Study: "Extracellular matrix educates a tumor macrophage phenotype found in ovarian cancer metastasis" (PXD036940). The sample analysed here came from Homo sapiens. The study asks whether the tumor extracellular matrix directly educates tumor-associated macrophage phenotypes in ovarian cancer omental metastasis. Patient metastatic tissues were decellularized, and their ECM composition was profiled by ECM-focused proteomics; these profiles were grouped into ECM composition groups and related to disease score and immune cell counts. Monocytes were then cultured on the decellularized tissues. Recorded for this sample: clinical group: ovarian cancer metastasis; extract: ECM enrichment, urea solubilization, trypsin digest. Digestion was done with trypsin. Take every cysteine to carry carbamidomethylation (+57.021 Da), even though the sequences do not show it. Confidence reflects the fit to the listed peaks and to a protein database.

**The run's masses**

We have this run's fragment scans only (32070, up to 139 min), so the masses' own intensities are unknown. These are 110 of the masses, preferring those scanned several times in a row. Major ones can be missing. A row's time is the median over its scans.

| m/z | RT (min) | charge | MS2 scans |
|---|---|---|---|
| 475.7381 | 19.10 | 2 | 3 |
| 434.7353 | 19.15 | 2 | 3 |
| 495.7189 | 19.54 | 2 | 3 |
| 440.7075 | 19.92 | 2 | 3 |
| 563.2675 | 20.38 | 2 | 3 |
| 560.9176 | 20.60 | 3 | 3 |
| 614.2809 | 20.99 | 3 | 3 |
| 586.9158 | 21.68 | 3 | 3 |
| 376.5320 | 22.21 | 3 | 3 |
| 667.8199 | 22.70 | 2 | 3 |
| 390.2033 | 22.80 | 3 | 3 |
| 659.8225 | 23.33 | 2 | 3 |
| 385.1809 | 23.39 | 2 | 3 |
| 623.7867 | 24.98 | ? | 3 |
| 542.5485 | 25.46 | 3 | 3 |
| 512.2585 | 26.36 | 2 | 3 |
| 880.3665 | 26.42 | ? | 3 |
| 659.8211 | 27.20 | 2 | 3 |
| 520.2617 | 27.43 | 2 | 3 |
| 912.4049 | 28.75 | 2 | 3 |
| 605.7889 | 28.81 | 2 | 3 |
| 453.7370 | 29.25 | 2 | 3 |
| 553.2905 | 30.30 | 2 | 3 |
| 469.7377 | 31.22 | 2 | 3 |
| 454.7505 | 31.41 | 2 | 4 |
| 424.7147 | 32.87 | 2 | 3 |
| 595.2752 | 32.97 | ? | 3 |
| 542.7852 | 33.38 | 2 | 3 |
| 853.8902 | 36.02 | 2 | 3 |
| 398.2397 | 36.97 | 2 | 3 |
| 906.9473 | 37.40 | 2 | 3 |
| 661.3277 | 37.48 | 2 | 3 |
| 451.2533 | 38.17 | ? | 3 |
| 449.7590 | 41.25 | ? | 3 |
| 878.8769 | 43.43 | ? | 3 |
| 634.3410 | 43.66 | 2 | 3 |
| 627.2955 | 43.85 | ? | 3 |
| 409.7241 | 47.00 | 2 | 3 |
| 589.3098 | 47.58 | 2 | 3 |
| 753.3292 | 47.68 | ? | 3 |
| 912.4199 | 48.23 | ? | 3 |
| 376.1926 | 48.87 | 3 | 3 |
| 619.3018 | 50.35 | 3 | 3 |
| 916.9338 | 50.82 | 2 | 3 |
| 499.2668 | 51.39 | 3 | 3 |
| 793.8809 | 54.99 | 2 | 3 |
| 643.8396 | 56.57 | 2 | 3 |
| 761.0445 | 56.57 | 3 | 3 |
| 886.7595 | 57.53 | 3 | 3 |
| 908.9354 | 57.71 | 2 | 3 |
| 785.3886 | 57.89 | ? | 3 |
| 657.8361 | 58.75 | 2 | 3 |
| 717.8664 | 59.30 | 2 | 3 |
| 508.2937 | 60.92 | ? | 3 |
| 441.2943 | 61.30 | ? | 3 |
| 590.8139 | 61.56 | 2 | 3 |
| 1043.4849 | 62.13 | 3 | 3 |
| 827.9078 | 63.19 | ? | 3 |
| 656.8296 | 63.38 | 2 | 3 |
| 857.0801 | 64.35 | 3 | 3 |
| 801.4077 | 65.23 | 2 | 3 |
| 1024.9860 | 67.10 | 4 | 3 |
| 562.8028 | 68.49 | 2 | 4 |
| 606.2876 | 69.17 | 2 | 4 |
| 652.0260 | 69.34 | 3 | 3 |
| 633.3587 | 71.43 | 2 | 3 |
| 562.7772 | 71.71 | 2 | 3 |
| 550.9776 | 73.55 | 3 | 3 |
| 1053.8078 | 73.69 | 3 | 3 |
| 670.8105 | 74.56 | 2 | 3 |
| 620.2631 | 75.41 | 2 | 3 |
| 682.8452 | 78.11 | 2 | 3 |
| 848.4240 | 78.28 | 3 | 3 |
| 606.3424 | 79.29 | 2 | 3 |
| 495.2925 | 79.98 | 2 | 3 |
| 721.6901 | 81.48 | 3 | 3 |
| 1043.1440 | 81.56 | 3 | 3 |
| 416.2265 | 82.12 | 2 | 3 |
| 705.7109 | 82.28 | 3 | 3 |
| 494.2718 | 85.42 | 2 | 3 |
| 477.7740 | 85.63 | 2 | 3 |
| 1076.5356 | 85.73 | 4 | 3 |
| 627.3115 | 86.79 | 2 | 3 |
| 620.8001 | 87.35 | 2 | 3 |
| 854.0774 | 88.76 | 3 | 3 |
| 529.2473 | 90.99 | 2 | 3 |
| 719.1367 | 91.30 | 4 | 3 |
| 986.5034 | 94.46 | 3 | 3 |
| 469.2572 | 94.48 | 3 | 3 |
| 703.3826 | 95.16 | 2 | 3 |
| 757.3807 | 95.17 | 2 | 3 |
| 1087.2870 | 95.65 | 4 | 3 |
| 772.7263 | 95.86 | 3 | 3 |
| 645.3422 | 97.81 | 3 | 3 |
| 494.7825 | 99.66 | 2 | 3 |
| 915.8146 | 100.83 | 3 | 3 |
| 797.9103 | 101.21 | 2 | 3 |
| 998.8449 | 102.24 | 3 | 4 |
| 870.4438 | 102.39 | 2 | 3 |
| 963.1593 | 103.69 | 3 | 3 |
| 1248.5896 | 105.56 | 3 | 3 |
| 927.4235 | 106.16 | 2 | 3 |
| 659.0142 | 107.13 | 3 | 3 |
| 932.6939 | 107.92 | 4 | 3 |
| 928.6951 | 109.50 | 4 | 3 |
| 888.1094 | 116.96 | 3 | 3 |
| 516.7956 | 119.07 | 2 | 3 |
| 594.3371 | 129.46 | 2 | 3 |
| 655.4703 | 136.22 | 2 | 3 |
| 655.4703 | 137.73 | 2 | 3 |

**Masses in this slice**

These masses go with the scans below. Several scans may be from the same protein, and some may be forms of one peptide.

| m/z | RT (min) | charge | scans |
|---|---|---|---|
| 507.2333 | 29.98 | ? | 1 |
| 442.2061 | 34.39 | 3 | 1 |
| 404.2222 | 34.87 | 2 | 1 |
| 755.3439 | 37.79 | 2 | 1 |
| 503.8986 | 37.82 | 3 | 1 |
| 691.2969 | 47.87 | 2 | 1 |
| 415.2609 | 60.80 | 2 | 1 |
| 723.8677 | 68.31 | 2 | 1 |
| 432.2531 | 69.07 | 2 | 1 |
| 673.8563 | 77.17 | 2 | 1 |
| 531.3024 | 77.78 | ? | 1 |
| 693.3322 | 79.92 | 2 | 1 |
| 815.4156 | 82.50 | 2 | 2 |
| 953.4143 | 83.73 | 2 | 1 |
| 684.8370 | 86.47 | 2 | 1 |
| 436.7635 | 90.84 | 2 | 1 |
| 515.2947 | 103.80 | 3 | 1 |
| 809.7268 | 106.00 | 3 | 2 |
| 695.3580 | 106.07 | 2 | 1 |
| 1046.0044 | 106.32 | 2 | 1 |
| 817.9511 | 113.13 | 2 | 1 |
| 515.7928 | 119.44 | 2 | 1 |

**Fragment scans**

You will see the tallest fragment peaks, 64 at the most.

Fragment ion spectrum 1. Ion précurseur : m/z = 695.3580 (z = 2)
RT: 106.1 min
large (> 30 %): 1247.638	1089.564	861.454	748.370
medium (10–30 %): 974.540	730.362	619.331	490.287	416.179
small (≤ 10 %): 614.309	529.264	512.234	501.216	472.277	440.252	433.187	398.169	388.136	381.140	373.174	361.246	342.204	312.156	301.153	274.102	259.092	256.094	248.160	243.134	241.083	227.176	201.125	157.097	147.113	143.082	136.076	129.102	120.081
Peak assignments: [(147.11, "y1 +K"), (248.16, "y2 +T"), (361.25, "y3 +I"), (490.29, "y4 +E"), (619.33, "y5 +E"), (748.37, "y6 +E"), (861.45, "y7 +L"), (974.54, "y8 +L"), (1089.56, "y9 +D"), (1247.64, "y11 +GT"), (143.08, "b1 +[+43.0058]-V"), (301.15, "b3 +GT"), (416.18, "b4 +D"), (529.26, "b5 +L"), (129.10, "y1-H2O"), (472.28, "y4-H2O"), (730.36, "y6-H2O"), (398.17, "b4-H2O"), (227.18, "LL internal"), (241.08, "EE-H2O internal"), (243.13, "LE internal"), (256.09, "GTD-H2O internal"), (259.09, "EE internal"), (274.10, "GTD internal"), (342.20, "DLL internal"), (388.14, "EEE internal"), (501.22, "LEEE internal")]
First choice: [+43.0058]-VGTDLLEEEITK 85%

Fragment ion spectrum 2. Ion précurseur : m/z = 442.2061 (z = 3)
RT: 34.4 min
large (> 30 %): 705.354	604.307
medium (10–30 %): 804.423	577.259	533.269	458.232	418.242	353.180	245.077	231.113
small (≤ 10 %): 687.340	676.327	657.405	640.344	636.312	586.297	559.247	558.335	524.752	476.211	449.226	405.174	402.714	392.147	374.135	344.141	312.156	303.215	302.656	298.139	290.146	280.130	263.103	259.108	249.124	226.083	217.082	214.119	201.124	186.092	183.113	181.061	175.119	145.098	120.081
Peak assignments: [(303.22, "y2 +RK"), (418.24, "y3 +D"), (533.27, "y4 +D"), (604.31, "y5 +A"), (302.66, "y5++"), (705.35, "y6 +T"), (353.18, "y6++"), (804.42, "y7 +V"), (402.71, "y7++"), (524.75, "y9++ +DE"), (392.15, "b3 +EFD"), (586.30, "y5-H2O"), (687.34, "y6-H2O"), (458.23, "y8-H2O++"), (259.11, "b2-H2O"), (374.14, "b3-H2O"), (249.12, "a2"), (183.11, "VT-H2O internal"), (201.12, "VT internal"), (217.08, "DE-CO internal"), (245.08, "DE internal"), (263.10, "FD internal"), (120.08, "immonium F")]
First choice: EFDEVTADDRK 99%

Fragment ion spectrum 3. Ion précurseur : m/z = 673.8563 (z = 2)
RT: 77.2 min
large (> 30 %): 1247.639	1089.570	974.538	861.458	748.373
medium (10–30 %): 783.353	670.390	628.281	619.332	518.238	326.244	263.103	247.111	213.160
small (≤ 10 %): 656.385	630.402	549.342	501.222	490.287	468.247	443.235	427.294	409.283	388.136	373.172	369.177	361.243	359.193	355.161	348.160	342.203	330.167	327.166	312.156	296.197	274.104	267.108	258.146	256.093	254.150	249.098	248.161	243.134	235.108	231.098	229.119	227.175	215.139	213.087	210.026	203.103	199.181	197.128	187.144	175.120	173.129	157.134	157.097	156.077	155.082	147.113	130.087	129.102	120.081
Relative to scan 1, this peptide measures about 43.00 Da lighter. Recurring here: that scan's y3, y4, y5, y6, y7, y8, y9 and y11. Moved by the same mass: that scan's b3 to 258.15, b4 to 373.17.
Peak assignments: [(147.11, "y1 +K"), (248.16, "y2 +T"), (361.24, "y3 +I"), (490.29, "y4 +E"), (619.33, "y5 +E"), (748.37, "y6 +E"), (861.46, "y7 +L"), (974.54, "y8 +L"), (1089.57, "y9 +D"), (1247.64, "y11 +GT"), (157.10, "b2 +VG"), (258.15, "b3 +T"), (373.17, "b4 +D"), (130.09, "y1-NH3"), (355.16, "b4-H2O"), (468.25, "b5-H2O"), (129.10, "a2"), (187.14, "IT-CO internal"), (197.13, "IT-H2O internal"), (199.18, "LL-CO internal"), (215.14, "IT internal"), (227.18, "LL internal"), (229.12, "DL internal"), (243.13, "LE internal"), (256.09, "GTD-H2O internal"), (274.10, "GTD internal"), (312.16, "TDL-H2O internal"), (330.17, "TDL internal"), (342.20, "DLL internal"), (388.14, "EEE internal"), (501.22, "LEEE internal")]
First choice: VGTDLLEEEITK 99%

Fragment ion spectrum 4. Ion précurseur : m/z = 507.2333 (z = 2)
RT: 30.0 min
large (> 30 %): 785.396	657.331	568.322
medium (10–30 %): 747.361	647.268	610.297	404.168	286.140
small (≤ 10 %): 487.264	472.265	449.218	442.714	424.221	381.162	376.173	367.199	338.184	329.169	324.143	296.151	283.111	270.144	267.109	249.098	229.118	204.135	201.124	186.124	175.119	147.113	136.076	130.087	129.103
Peak assignments: [(147.11, "y1 +K"), (204.14, "y2 +G"), (367.20, "y3 +Y"), (424.22, "y4 +G"), (610.30, "y5 +W"), (747.36, "y6 +H"), (442.71, "y7++ +H"), (267.11, "b2 +[+42.0106]-SH"), (404.17, "b3 +H"), (647.27, "b5 +WG"), (324.14, "b5++"), (129.10, "y1-H2O"), (130.09, "y1-NH3"), (186.12, "y2-H2O"), (249.10, "b2-H2O"), (376.17, "a3"), (136.08, "immonium Y")]
First choice: [+42.0106]-SHHWGYGK 99%

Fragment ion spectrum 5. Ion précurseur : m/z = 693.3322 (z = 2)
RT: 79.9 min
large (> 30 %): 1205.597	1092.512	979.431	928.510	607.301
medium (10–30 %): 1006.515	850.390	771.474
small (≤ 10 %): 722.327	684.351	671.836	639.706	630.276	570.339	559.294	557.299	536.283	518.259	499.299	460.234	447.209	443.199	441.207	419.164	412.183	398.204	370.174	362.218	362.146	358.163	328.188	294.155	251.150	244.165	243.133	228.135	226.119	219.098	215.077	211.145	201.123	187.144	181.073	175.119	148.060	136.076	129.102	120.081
Peak assignments: [(175.12, "y1 +R"), (460.23, "y4 +PGM"), (607.30, "y5 +F"), (722.33, "y6 +D"), (850.39, "y7 +Q"), (979.43, "y8 +E"), (1092.51, "y9 +I"), (1205.60, "y10 +L"), (181.07, "b1 +[+43.0058]-H"), (294.16, "b2 +L"), (536.28, "b4 +IE"), (243.13, "IE internal"), (120.08, "immonium F")]
First choice: [+43.0058]-HLIEQDFPGMR 90%

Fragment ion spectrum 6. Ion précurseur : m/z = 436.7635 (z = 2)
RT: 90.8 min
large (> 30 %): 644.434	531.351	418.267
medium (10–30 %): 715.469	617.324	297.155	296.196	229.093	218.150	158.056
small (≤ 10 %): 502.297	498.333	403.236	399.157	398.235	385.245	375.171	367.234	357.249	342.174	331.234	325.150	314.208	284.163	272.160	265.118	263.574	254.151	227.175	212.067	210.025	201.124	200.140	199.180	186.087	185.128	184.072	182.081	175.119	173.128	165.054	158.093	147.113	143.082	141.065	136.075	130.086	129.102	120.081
Peak assignments: [(147.11, "y1 +K"), (218.15, "y2 +A"), (331.23, "y3 +L"), (418.27, "y4 +S"), (531.35, "y5 +L"), (644.43, "y6 +L"), (715.47, "y7 +A"), (158.06, "b1 +[+43.0058]-N"), (229.09, "b2 +A"), (342.17, "b3 +L"), (129.10, "y1-H2O"), (130.09, "y1-NH3"), (200.14, "y2-H2O"), (201.12, "y2-NH3"), (314.21, "y3-NH3"), (212.07, "b2-NH3"), (325.15, "b3-NH3"), (185.13, "AL internal"), (199.18, "LL-CO internal"), (227.18, "LL internal"), (254.15, "SLA-H2O internal"), (272.16, "SLA internal"), (385.25, "ALLS internal")]
First choice: [+43.0058]-NALLSLAK 85%

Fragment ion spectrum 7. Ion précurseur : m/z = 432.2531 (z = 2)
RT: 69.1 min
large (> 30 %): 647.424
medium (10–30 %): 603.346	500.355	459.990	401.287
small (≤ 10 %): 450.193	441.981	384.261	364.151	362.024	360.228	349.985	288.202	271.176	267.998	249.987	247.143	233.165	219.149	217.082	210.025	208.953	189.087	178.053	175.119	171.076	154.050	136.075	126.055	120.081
Peak assignments: [(175.12, "y1 +R"), (288.20, "y2 +L"), (401.29, "y3 +I"), (500.36, "y4 +V"), (647.42, "y5 +F"), (217.08, "b2 +SE"), (364.15, "b3 +F"), (271.18, "y2-NH3"), (384.26, "y3-NH3"), (189.09, "a2"), (219.15, "FV-CO internal"), (247.14, "FV internal"), (360.23, "FVI internal"), (120.08, "immonium F")]
First choice: SEFVILR 99%

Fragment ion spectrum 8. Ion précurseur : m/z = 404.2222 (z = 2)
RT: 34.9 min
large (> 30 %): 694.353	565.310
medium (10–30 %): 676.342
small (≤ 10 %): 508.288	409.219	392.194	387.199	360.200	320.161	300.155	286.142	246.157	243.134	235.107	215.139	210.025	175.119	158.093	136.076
Peak assignments: [(175.12, "y1 +R"), (246.16, "y2 +A"), (409.22, "y3 +Y"), (508.29, "y4 +V"), (565.31, "y5 +G"), (694.35, "y6 +E"), (243.13, "b2 +IE"), (300.16, "b3 +G"), (158.09, "y1-NH3"), (392.19, "y3-NH3"), (676.34, "y6-H2O"), (215.14, "a2"), (235.11, "YA internal"), (286.14, "EGV internal"), (320.16, "GVY internal"), (136.08, "immonium Y")]
First choice: IEGVYAR 99%

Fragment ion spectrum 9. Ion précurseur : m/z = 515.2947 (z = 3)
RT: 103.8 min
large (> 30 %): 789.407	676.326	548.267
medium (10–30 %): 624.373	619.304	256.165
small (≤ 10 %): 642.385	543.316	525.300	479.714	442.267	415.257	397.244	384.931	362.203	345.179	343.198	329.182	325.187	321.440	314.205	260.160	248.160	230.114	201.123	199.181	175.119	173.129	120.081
Peak assignments: [(248.16, "y2 +TK"), (362.20, "y3 +N"), (548.27, "y5 +GE"), (619.30, "y6 +A"), (676.33, "y7 +G"), (789.41, "y8 +L"), (201.12, "b2 +SL"), (314.21, "b3 +L"), (415.26, "b4 +T"), (543.32, "b5 +Q"), (642.39, "b6 +V"), (345.18, "y3-NH3"), (397.24, "b4-H2O"), (525.30, "b5-H2O"), (624.37, "b6-H2O"), (173.13, "a2"), (230.11, "TQ internal"), (325.19, "LTQ-H2O internal"), (329.18, "TQV internal"), (343.20, "LTQ internal"), (442.27, "LTQV internal")]
First choice: SLLTQVLLGAGENTK 99%

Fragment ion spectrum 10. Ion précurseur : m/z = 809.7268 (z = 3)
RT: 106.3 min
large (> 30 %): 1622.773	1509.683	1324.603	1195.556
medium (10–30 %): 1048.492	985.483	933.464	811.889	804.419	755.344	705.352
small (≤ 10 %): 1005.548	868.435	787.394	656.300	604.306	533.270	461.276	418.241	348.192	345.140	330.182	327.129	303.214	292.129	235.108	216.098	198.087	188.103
Compared with scan 2, this peptide measures about 1102.56 Da heavier. The peaks in common include scan 2's y2, y3, y4, y5, y6 and y7.
Peak assignments: [(303.21, "y2 +RK"), (418.24, "y3 +D"), (533.27, "y4 +D"), (604.31, "y5 +A"), (705.35, "y6 +T"), (804.42, "y7 +V"), (933.46, "y8 +E"), (1048.49, "y9 +D"), (1195.56, "y10 +F"), (1324.60, "y11 +E"), (1509.68, "y13 +GQ"), (755.34, "y13++"), (1622.77, "y14 +L"), (811.89, "y14++"), (868.44, "y15++ +I"), (985.48, "y17++ +SF"), (216.10, "b2 +NT"), (345.14, "b3 +E"), (198.09, "b2-H2O"), (327.13, "b3-H2O"), (787.39, "b7-H2O"), (188.10, "a2"), (235.11, "SF internal"), (330.18, "ISF-H2O internal"), (348.19, "ISF internal"), (461.28, "ISFI internal")]
First choice: NTEISFILGQEFDEVTADDRK 99%

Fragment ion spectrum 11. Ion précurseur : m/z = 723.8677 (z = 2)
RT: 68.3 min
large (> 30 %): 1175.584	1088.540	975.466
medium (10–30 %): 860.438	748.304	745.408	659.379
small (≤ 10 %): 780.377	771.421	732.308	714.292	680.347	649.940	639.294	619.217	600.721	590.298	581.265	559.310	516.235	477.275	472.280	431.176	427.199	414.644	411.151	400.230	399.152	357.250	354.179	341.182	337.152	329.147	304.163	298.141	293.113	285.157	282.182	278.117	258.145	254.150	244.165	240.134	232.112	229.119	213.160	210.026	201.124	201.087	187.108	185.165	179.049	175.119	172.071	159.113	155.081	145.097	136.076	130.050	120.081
Peak assignments: [(244.17, "y2 +PK"), (357.25, "y3 +L"), (559.31, "y5 +SD"), (745.41, "y7 +SV"), (860.44, "y8 +D"), (1088.54, "y10 +IN[+0.9840]"), (1175.58, "y11 +S"), (472.28, "b5"), (975.47, "b10"), (155.08, "b2-H2O"), (254.15, "b3-H2O"), (341.18, "b4-H2O"), (145.10, "a2"), (159.11, "VS-CO internal"), (187.11, "VS internal"), (201.12, "TV internal"), (229.12, "IN[+0.9840] internal"), (431.18, "SIN[+0.9840]D internal")]
First choice: ATVSIN[+0.9840]DSVSDLPK 99%

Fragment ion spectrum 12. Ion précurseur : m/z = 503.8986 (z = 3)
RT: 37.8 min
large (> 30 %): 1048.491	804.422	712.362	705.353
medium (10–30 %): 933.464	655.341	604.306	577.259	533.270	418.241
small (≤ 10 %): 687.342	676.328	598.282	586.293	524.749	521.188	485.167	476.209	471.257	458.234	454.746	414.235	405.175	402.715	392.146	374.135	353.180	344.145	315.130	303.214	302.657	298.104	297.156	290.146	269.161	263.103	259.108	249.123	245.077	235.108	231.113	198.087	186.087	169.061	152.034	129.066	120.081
Relative to scan 2, this peptide measures about 185.08 Da heavier. Recurring here: scan 2's y4, y5, y5++, y6, y6++, y7, y7++ and y9++.
Peak assignments: [(303.21, "y2 +RK"), (418.24, "y3 +D"), (533.27, "y4 +D"), (604.31, "y5 +A"), (302.66, "y5++"), (705.35, "y6 +T"), (353.18, "y6++"), (804.42, "y7 +V"), (402.72, "y7++"), (933.46, "y8 +E"), (1048.49, "y9 +D"), (524.75, "y9++"), (598.28, "y10++ +F"), (186.09, "b2 +GQ"), (315.13, "b3 +E"), (586.29, "y5-H2O"), (687.34, "y6-H2O"), (458.23, "y8-H2O++"), (169.06, "b2-NH3"), (298.10, "b3-NH3"), (235.11, "FD-CO internal"), (245.08, "DE internal"), (263.10, "FD internal"), (344.15, "DEV internal"), (374.14, "EFD-H2O internal"), (392.15, "EFD internal"), (405.18, "QEF internal"), (521.19, "EFDE internal"), (120.08, "immonium F")]
First choice: GQEFDEVTADDRK 99%

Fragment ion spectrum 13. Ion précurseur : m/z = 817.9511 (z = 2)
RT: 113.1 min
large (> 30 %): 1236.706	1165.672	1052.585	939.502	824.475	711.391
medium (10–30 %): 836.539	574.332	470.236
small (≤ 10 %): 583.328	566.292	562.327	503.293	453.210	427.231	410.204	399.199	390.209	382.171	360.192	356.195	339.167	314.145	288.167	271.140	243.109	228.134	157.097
Peak assignments: [(390.21, "y4"), (503.29, "y5 +L"), (574.33, "y6 +A"), (711.39, "y7 +H"), (356.20, "y7++"), (824.48, "y8 +L"), (939.50, "y9 +D"), (1052.59, "y10 +L"), (1165.67, "y11 +L"), (1236.71, "y12 +A"), (157.10, "b1 +[+43.0058]-L"), (271.14, "b2 +N"), (399.20, "b3 +Q"), (470.24, "b4 +A"), (382.17, "b3-NH3"), (453.21, "b4-NH3"), (566.29, "b5-NH3"), (243.11, "NQ internal"), (314.15, "NQA internal"), (427.23, "NQAL internal")]
First choice: [+43.0058]-LNQALLDLHALGSAR 75%

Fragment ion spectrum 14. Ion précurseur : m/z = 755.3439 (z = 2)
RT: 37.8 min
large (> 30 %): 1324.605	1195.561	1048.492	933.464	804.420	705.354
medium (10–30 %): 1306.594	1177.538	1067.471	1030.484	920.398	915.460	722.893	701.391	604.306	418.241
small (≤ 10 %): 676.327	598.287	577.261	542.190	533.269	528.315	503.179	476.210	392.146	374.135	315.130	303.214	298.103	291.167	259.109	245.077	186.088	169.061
Same neutral mass as scan 12, at another charge and at about the same time. The peaks in common include scan 12's y3, y4, y5, y6, y7, y8, y9 and y10++.
Peak assignments: [(303.21, "y2 +RK"), (418.24, "y3 +D"), (533.27, "y4 +D"), (604.31, "y5 +A"), (705.35, "y6 +T"), (804.42, "y7 +V"), (933.46, "y8 +E"), (1048.49, "y9 +D"), (1195.56, "y10 +F"), (598.29, "y10++"), (1324.61, "y11 +E"), (186.09, "b2 +GQ"), (315.13, "b3 +E"), (915.46, "y8-H2O"), (1030.48, "y9-H2O"), (1306.59, "y11-H2O"), (169.06, "b2-NH3"), (298.10, "b3-NH3"), (245.08, "DE internal"), (374.14, "EFD-H2O internal"), (392.15, "EFD internal")]
First choice: GQEFDEVTADDRK 99%

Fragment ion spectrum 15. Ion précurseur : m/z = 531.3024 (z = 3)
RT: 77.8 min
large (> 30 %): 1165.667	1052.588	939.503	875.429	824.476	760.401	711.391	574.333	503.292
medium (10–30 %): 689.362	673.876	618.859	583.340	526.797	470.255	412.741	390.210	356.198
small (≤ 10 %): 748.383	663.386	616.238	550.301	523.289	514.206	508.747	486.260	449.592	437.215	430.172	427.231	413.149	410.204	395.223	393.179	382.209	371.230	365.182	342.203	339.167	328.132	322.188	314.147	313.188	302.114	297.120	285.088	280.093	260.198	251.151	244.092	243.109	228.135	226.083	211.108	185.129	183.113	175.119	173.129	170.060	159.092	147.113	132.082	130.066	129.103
Peak assignments: [(175.12, "y1 +R"), (390.21, "y4 +GSA"), (503.29, "y5 +L"), (574.33, "y6 +A"), (711.39, "y7 +H"), (824.48, "y8 +L"), (412.74, "y8++"), (939.50, "y9 +D"), (470.26, "y9++"), (1052.59, "y10 +L"), (526.80, "y10++"), (1165.67, "y11 +L"), (583.34, "y11++"), (618.86, "y12++ +A"), (228.14, "b2 +LN"), (427.23, "b4 +QA"), (673.88, "b13++"), (211.11, "b2-NH3"), (339.17, "b3-NH3"), (410.20, "b4-NH3"), (523.29, "b5-NH3"), (185.13, "AL internal"), (243.11, "NQ internal"), (251.15, "LH internal"), (313.19, "QAL internal"), (314.15, "NQA internal"), (322.19, "LHA internal"), (342.20, "LLD internal"), (437.22, "DLHA internal")]
First choice: LNQALLDLHALGSAR 99%

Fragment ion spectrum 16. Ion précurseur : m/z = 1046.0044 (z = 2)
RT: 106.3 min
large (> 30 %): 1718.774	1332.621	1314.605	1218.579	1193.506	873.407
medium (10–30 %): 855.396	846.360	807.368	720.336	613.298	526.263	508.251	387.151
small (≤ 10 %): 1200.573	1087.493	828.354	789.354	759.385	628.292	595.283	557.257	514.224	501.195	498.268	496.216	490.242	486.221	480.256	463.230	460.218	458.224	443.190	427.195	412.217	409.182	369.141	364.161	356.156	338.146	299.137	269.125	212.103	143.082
Peak assignments: [(759.39, "y8"), (212.10, "b3 +GGP"), (269.13, "b4 +G"), (356.16, "b5 +S"), (427.20, "b6 +A"), (526.26, "b7 +V"), (613.30, "b8 +S"), (873.41, "b10 +PY"), (1218.58, "b13 +PTF"), (1332.62, "b14 +N"), (1718.77, "b18"), (338.15, "b5-H2O"), (409.18, "b6-H2O"), (508.25, "b7-H2O"), (595.28, "b8-H2O"), (855.40, "b10-H2O"), (1200.57, "b13-H2O"), (1314.61, "b14-H2O"), (498.27, "a7"), (143.08, "AA internal"), (299.14, "NPS internal"), (387.15, "PSSD internal"), (412.22, "PGSAV internal"), (460.22, "PTFN internal"), (486.22, "PSSDV internal"), (557.26, "PSSDVA internal"), (720.34, "PYPTFN internal")]
First choice: GGPGSAVSPYPTFNPSSDVAAL 90%

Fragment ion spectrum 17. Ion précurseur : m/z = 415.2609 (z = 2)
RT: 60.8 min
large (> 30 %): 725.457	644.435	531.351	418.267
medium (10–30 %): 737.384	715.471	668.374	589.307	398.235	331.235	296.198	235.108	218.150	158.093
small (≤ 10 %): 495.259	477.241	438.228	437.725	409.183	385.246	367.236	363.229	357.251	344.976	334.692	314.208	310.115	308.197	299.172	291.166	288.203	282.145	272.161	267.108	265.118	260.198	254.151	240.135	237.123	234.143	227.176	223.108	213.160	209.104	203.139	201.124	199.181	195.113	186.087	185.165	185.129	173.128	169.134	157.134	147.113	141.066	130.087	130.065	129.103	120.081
Compared with scan 6, the neutral mass is about 43.01 Da lighter. Shared peaks include that scan's y1, y2, y3, y4, y5, y6 and y7. Shifted by that mass: scan 6's b2 to 186.09, b3 to 299.17.
Peak assignments: [(147.11, "y1 +K"), (218.15, "y2 +A"), (331.24, "y3 +L"), (418.27, "y4 +S"), (531.35, "y5 +L"), (644.44, "y6 +L"), (715.47, "y7 +A"), (186.09, "b2 +NA"), (299.17, "b3 +L"), (129.10, "y1-H2O"), (130.09, "y1-NH3"), (201.12, "y2-NH3"), (314.21, "y3-NH3"), (282.15, "b3-NH3"), (158.09, "a2"), (157.13, "AL-CO internal"), (185.13, "AL internal"), (199.18, "LL-CO internal"), (227.18, "LL internal"), (254.15, "SLA-H2O internal"), (272.16, "SLA internal"), (385.25, "ALLS internal")]
First choice: NALLSLAK 99%

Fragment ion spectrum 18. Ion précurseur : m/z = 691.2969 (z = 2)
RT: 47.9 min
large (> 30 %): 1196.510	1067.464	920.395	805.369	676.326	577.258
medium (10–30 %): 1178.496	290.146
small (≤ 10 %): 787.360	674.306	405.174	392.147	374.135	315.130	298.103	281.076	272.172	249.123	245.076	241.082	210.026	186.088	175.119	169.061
Relative to scan 14, this peptide measures about 128.09 Da lighter. Recurring here: that scan's b2 and b3. Moved by the same mass: that scan's y2 to 175.12 (y1 here), y3 to 290.15 (y2 here), y4 to 405.17 (y3 here), y6 to 577.26 (y5 here), y7 to 676.33 (y6 here).
Peak assignments: [(175.12, "y1 +R"), (290.15, "y2 +D"), (405.17, "y3 +D"), (577.26, "y5 +TA"), (676.33, "y6 +V"), (805.37, "y7 +E"), (920.40, "y8 +D"), (1067.46, "y9 +F"), (1196.51, "y10 +E"), (186.09, "b2 +GQ"), (315.13, "b3 +E"), (787.36, "y7-H2O"), (1178.50, "y10-H2O"), (169.06, "b2-NH3"), (298.10, "b3-NH3"), (245.08, "DE internal"), (374.14, "EFD-H2O internal"), (392.15, "EFD internal")]
First choice: GQEFDEVTADDR 99%

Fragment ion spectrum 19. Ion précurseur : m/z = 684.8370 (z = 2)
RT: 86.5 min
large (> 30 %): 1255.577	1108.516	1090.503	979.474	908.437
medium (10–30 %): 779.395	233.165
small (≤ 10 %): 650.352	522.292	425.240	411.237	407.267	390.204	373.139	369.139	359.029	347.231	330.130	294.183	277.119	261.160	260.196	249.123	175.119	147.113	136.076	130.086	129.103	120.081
Peak assignments: [(147.11, "y1 +K"), (294.18, "y2 +F"), (407.27, "y3 +L"), (522.29, "y4 +D"), (650.35, "y5 +Q"), (779.40, "y6 +E"), (908.44, "y7 +E"), (979.47, "y8 +A"), (1108.52, "y9 +E"), (1255.58, "y10 +F"), (261.16, "b2 +LF"), (390.20, "b3 +E"), (129.10, "y1-H2O"), (130.09, "y1-NH3"), (1090.50, "y9-H2O"), (233.17, "a2"), (249.12, "FE-CO internal"), (277.12, "FE internal"), (330.13, "EAE internal"), (373.14, "EQD internal"), (120.08, "immonium F")]
First choice: LFEAEEQDLFK 99%

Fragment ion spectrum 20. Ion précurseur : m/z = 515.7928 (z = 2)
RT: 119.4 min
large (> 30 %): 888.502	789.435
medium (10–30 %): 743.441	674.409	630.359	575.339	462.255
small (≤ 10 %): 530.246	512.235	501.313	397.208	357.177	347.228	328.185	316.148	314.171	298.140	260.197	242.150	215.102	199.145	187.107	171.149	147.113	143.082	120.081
Peak assignments: [(147.11, "y1 +K"), (260.20, "y2 +I"), (347.23, "y3 +S"), (462.26, "y4 +D"), (575.34, "y5 +L"), (674.41, "y6 +V"), (789.44, "y7 +D"), (888.50, "y8 +V"), (143.08, "b1 +[+43.0058]-V"), (242.15, "b2 +V"), (357.18, "b3 +D"), (187.11, "VD-CO internal"), (215.10, "VD internal"), (298.14, "LDS-H2O internal"), (314.17, "VDV internal"), (316.15, "LDS internal"), (328.19, "DVL internal")]
First choice: [+43.0058]-VVDVLDSIK 80%

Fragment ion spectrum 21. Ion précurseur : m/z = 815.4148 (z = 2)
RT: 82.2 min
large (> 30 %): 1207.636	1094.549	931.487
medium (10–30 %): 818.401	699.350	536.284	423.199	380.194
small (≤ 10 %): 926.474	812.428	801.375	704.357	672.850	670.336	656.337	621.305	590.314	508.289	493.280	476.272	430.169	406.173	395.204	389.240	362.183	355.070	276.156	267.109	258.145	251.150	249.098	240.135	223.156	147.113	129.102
Peak assignments: [(147.11, "y1 +K"), (276.16, "y2 +E"), (389.24, "y3 +I"), (476.27, "y4 +S"), (590.31, "y5 +N"), (704.36, "y6 +N"), (818.40, "y7 +N"), (931.49, "y8 +L"), (1094.55, "y9 +Y"), (1207.64, "y10 +L"), (672.85, "y11++ +H"), (423.20, "b3 +[+43.0058]-LEH"), (536.28, "b4 +L"), (699.35, "b5 +Y"), (812.43, "b6 +L"), (926.47, "b7 +N"), (621.31, "b10++ +NNS"), (801.38, "y7-NH3"), (129.10, "a1"), (258.15, "a2"), (395.20, "a3"), (508.29, "a4"), (223.16, "HL-CO internal"), (249.10, "EH-H2O internal"), (251.15, "HL internal"), (267.11, "EH internal"), (362.18, "EHL-H2O internal"), (380.19, "EHL internal"), (430.17, "NNNS internal")]
First choice: [+43.0058]-LEHLYLNNNSIEK 85%

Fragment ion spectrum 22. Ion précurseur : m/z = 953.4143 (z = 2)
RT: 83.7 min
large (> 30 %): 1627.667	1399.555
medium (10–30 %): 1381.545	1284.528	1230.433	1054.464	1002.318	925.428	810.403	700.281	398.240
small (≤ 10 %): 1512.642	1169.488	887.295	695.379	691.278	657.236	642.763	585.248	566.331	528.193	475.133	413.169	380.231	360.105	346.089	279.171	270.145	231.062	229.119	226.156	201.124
Peak assignments: [(279.17, "y2 +LF"), (226.16, "b2 +KP"), (398.24, "b4 +AT"), (566.33, "b6 +PA"), (695.38, "b7 +E"), (810.40, "b8 +D"), (925.43, "b9 +D"), (1054.46, "b10 +E"), (1169.49, "b11 +D"), (585.25, "b11++"), (1284.53, "b12 +D"), (642.76, "b12++"), (1399.56, "b13 +D"), (700.28, "b13++"), (1512.64, "b14 +I"), (1627.67, "b15 +D"), (380.23, "b4-H2O"), (1381.55, "b13-H2O"), (691.28, "b13-H2O++"), (201.12, "DI-CO internal"), (229.12, "DI internal"), (231.06, "DD internal"), (270.15, "PAT internal"), (346.09, "DDD internal"), (360.11, "EDD internal"), (413.17, "PAED internal"), (475.13, "DDED internal"), (528.19, "PAEDD internal"), (657.24, "PAEDDE internal")]
First choice: KPATPAEDDEDDDIDLF 99%

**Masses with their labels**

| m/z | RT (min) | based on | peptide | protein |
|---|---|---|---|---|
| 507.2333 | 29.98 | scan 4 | [+42.0106]-SHHWGYGK | CA2 |
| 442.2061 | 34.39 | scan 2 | EFDEVTADDRK | FABP4 |
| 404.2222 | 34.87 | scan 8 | IEGVYAR | RPL35A |
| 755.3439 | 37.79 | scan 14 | GQEFDEVTADDRK | FABP4 |
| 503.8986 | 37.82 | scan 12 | GQEFDEVTADDRK | FABP4 |
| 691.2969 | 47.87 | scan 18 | GQEFDEVTADDR | FABP4 |
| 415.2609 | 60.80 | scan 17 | NALLSLAK | ANXA1 |
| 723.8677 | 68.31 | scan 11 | ATVSIN[+0.9840]DSVSDLPK | FREM2 |
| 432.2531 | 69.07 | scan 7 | SEFVILR | YARS1 |
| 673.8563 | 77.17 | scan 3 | VGTDLLEEEITK | EEF1D |
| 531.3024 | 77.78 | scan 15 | LNQALLDLHALGSAR | FTL |
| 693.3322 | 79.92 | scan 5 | [+43.0058]-HLIEQDFPGMR | EHD1 |
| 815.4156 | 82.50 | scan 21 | [+43.0058]-LEHLYLNNNSIEK | PRELP |
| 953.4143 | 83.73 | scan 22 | KPATPAEDDEDDDIDLF | EEF1D |
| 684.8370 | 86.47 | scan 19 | LFEAEEQDLFK | EHD1 |
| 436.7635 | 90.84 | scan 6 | [+43.0058]-NALLSLAK | ANXA1 |
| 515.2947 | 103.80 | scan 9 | SLLTQVLLGAGENTK | SERPING1 |
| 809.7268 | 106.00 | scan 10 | NTEISFILGQEFDEVTADDRK | FABP4 |
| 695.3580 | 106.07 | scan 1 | [+43.0058]-VGTDLLEEEITK | EEF1D |
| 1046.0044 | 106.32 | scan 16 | GGPGSAVSPYPTFNPSSDVAAL | ANXA1 |
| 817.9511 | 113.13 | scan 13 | [+43.0058]-LNQALLDLHALGSAR (uncertain) | FTL, if the peptide is right |
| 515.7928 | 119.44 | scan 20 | [+43.0058]-VVDVLDSIK (uncertain) | CA2, if the peptide is right |

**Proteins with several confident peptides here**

- Scans 1, 3 and 22: 2 peptides of Elongation factor 1-delta (EEF1D, P29692). These scans cover residues 144-160 and 254-265 of its 281 residues.
- Scans 2, 10, 12, 14 and 18: 4 peptides of Fatty acid-binding protein, adipocyte (FABP4, P15090). These scans cover residues 60-80 of its 132 residues.
- Scans 5 and 19: 2 peptides of EH domain-containing protein 1 (EHD1, Q9H4M9). These scans cover residues 77-87 and 270-280 of its 534 residues.
- Scans 6, 16 and 17: 2 peptides of Annexin A1 (ANXA1, P04083). These scans cover residues 30-51 and 178-185 of its 346 residues.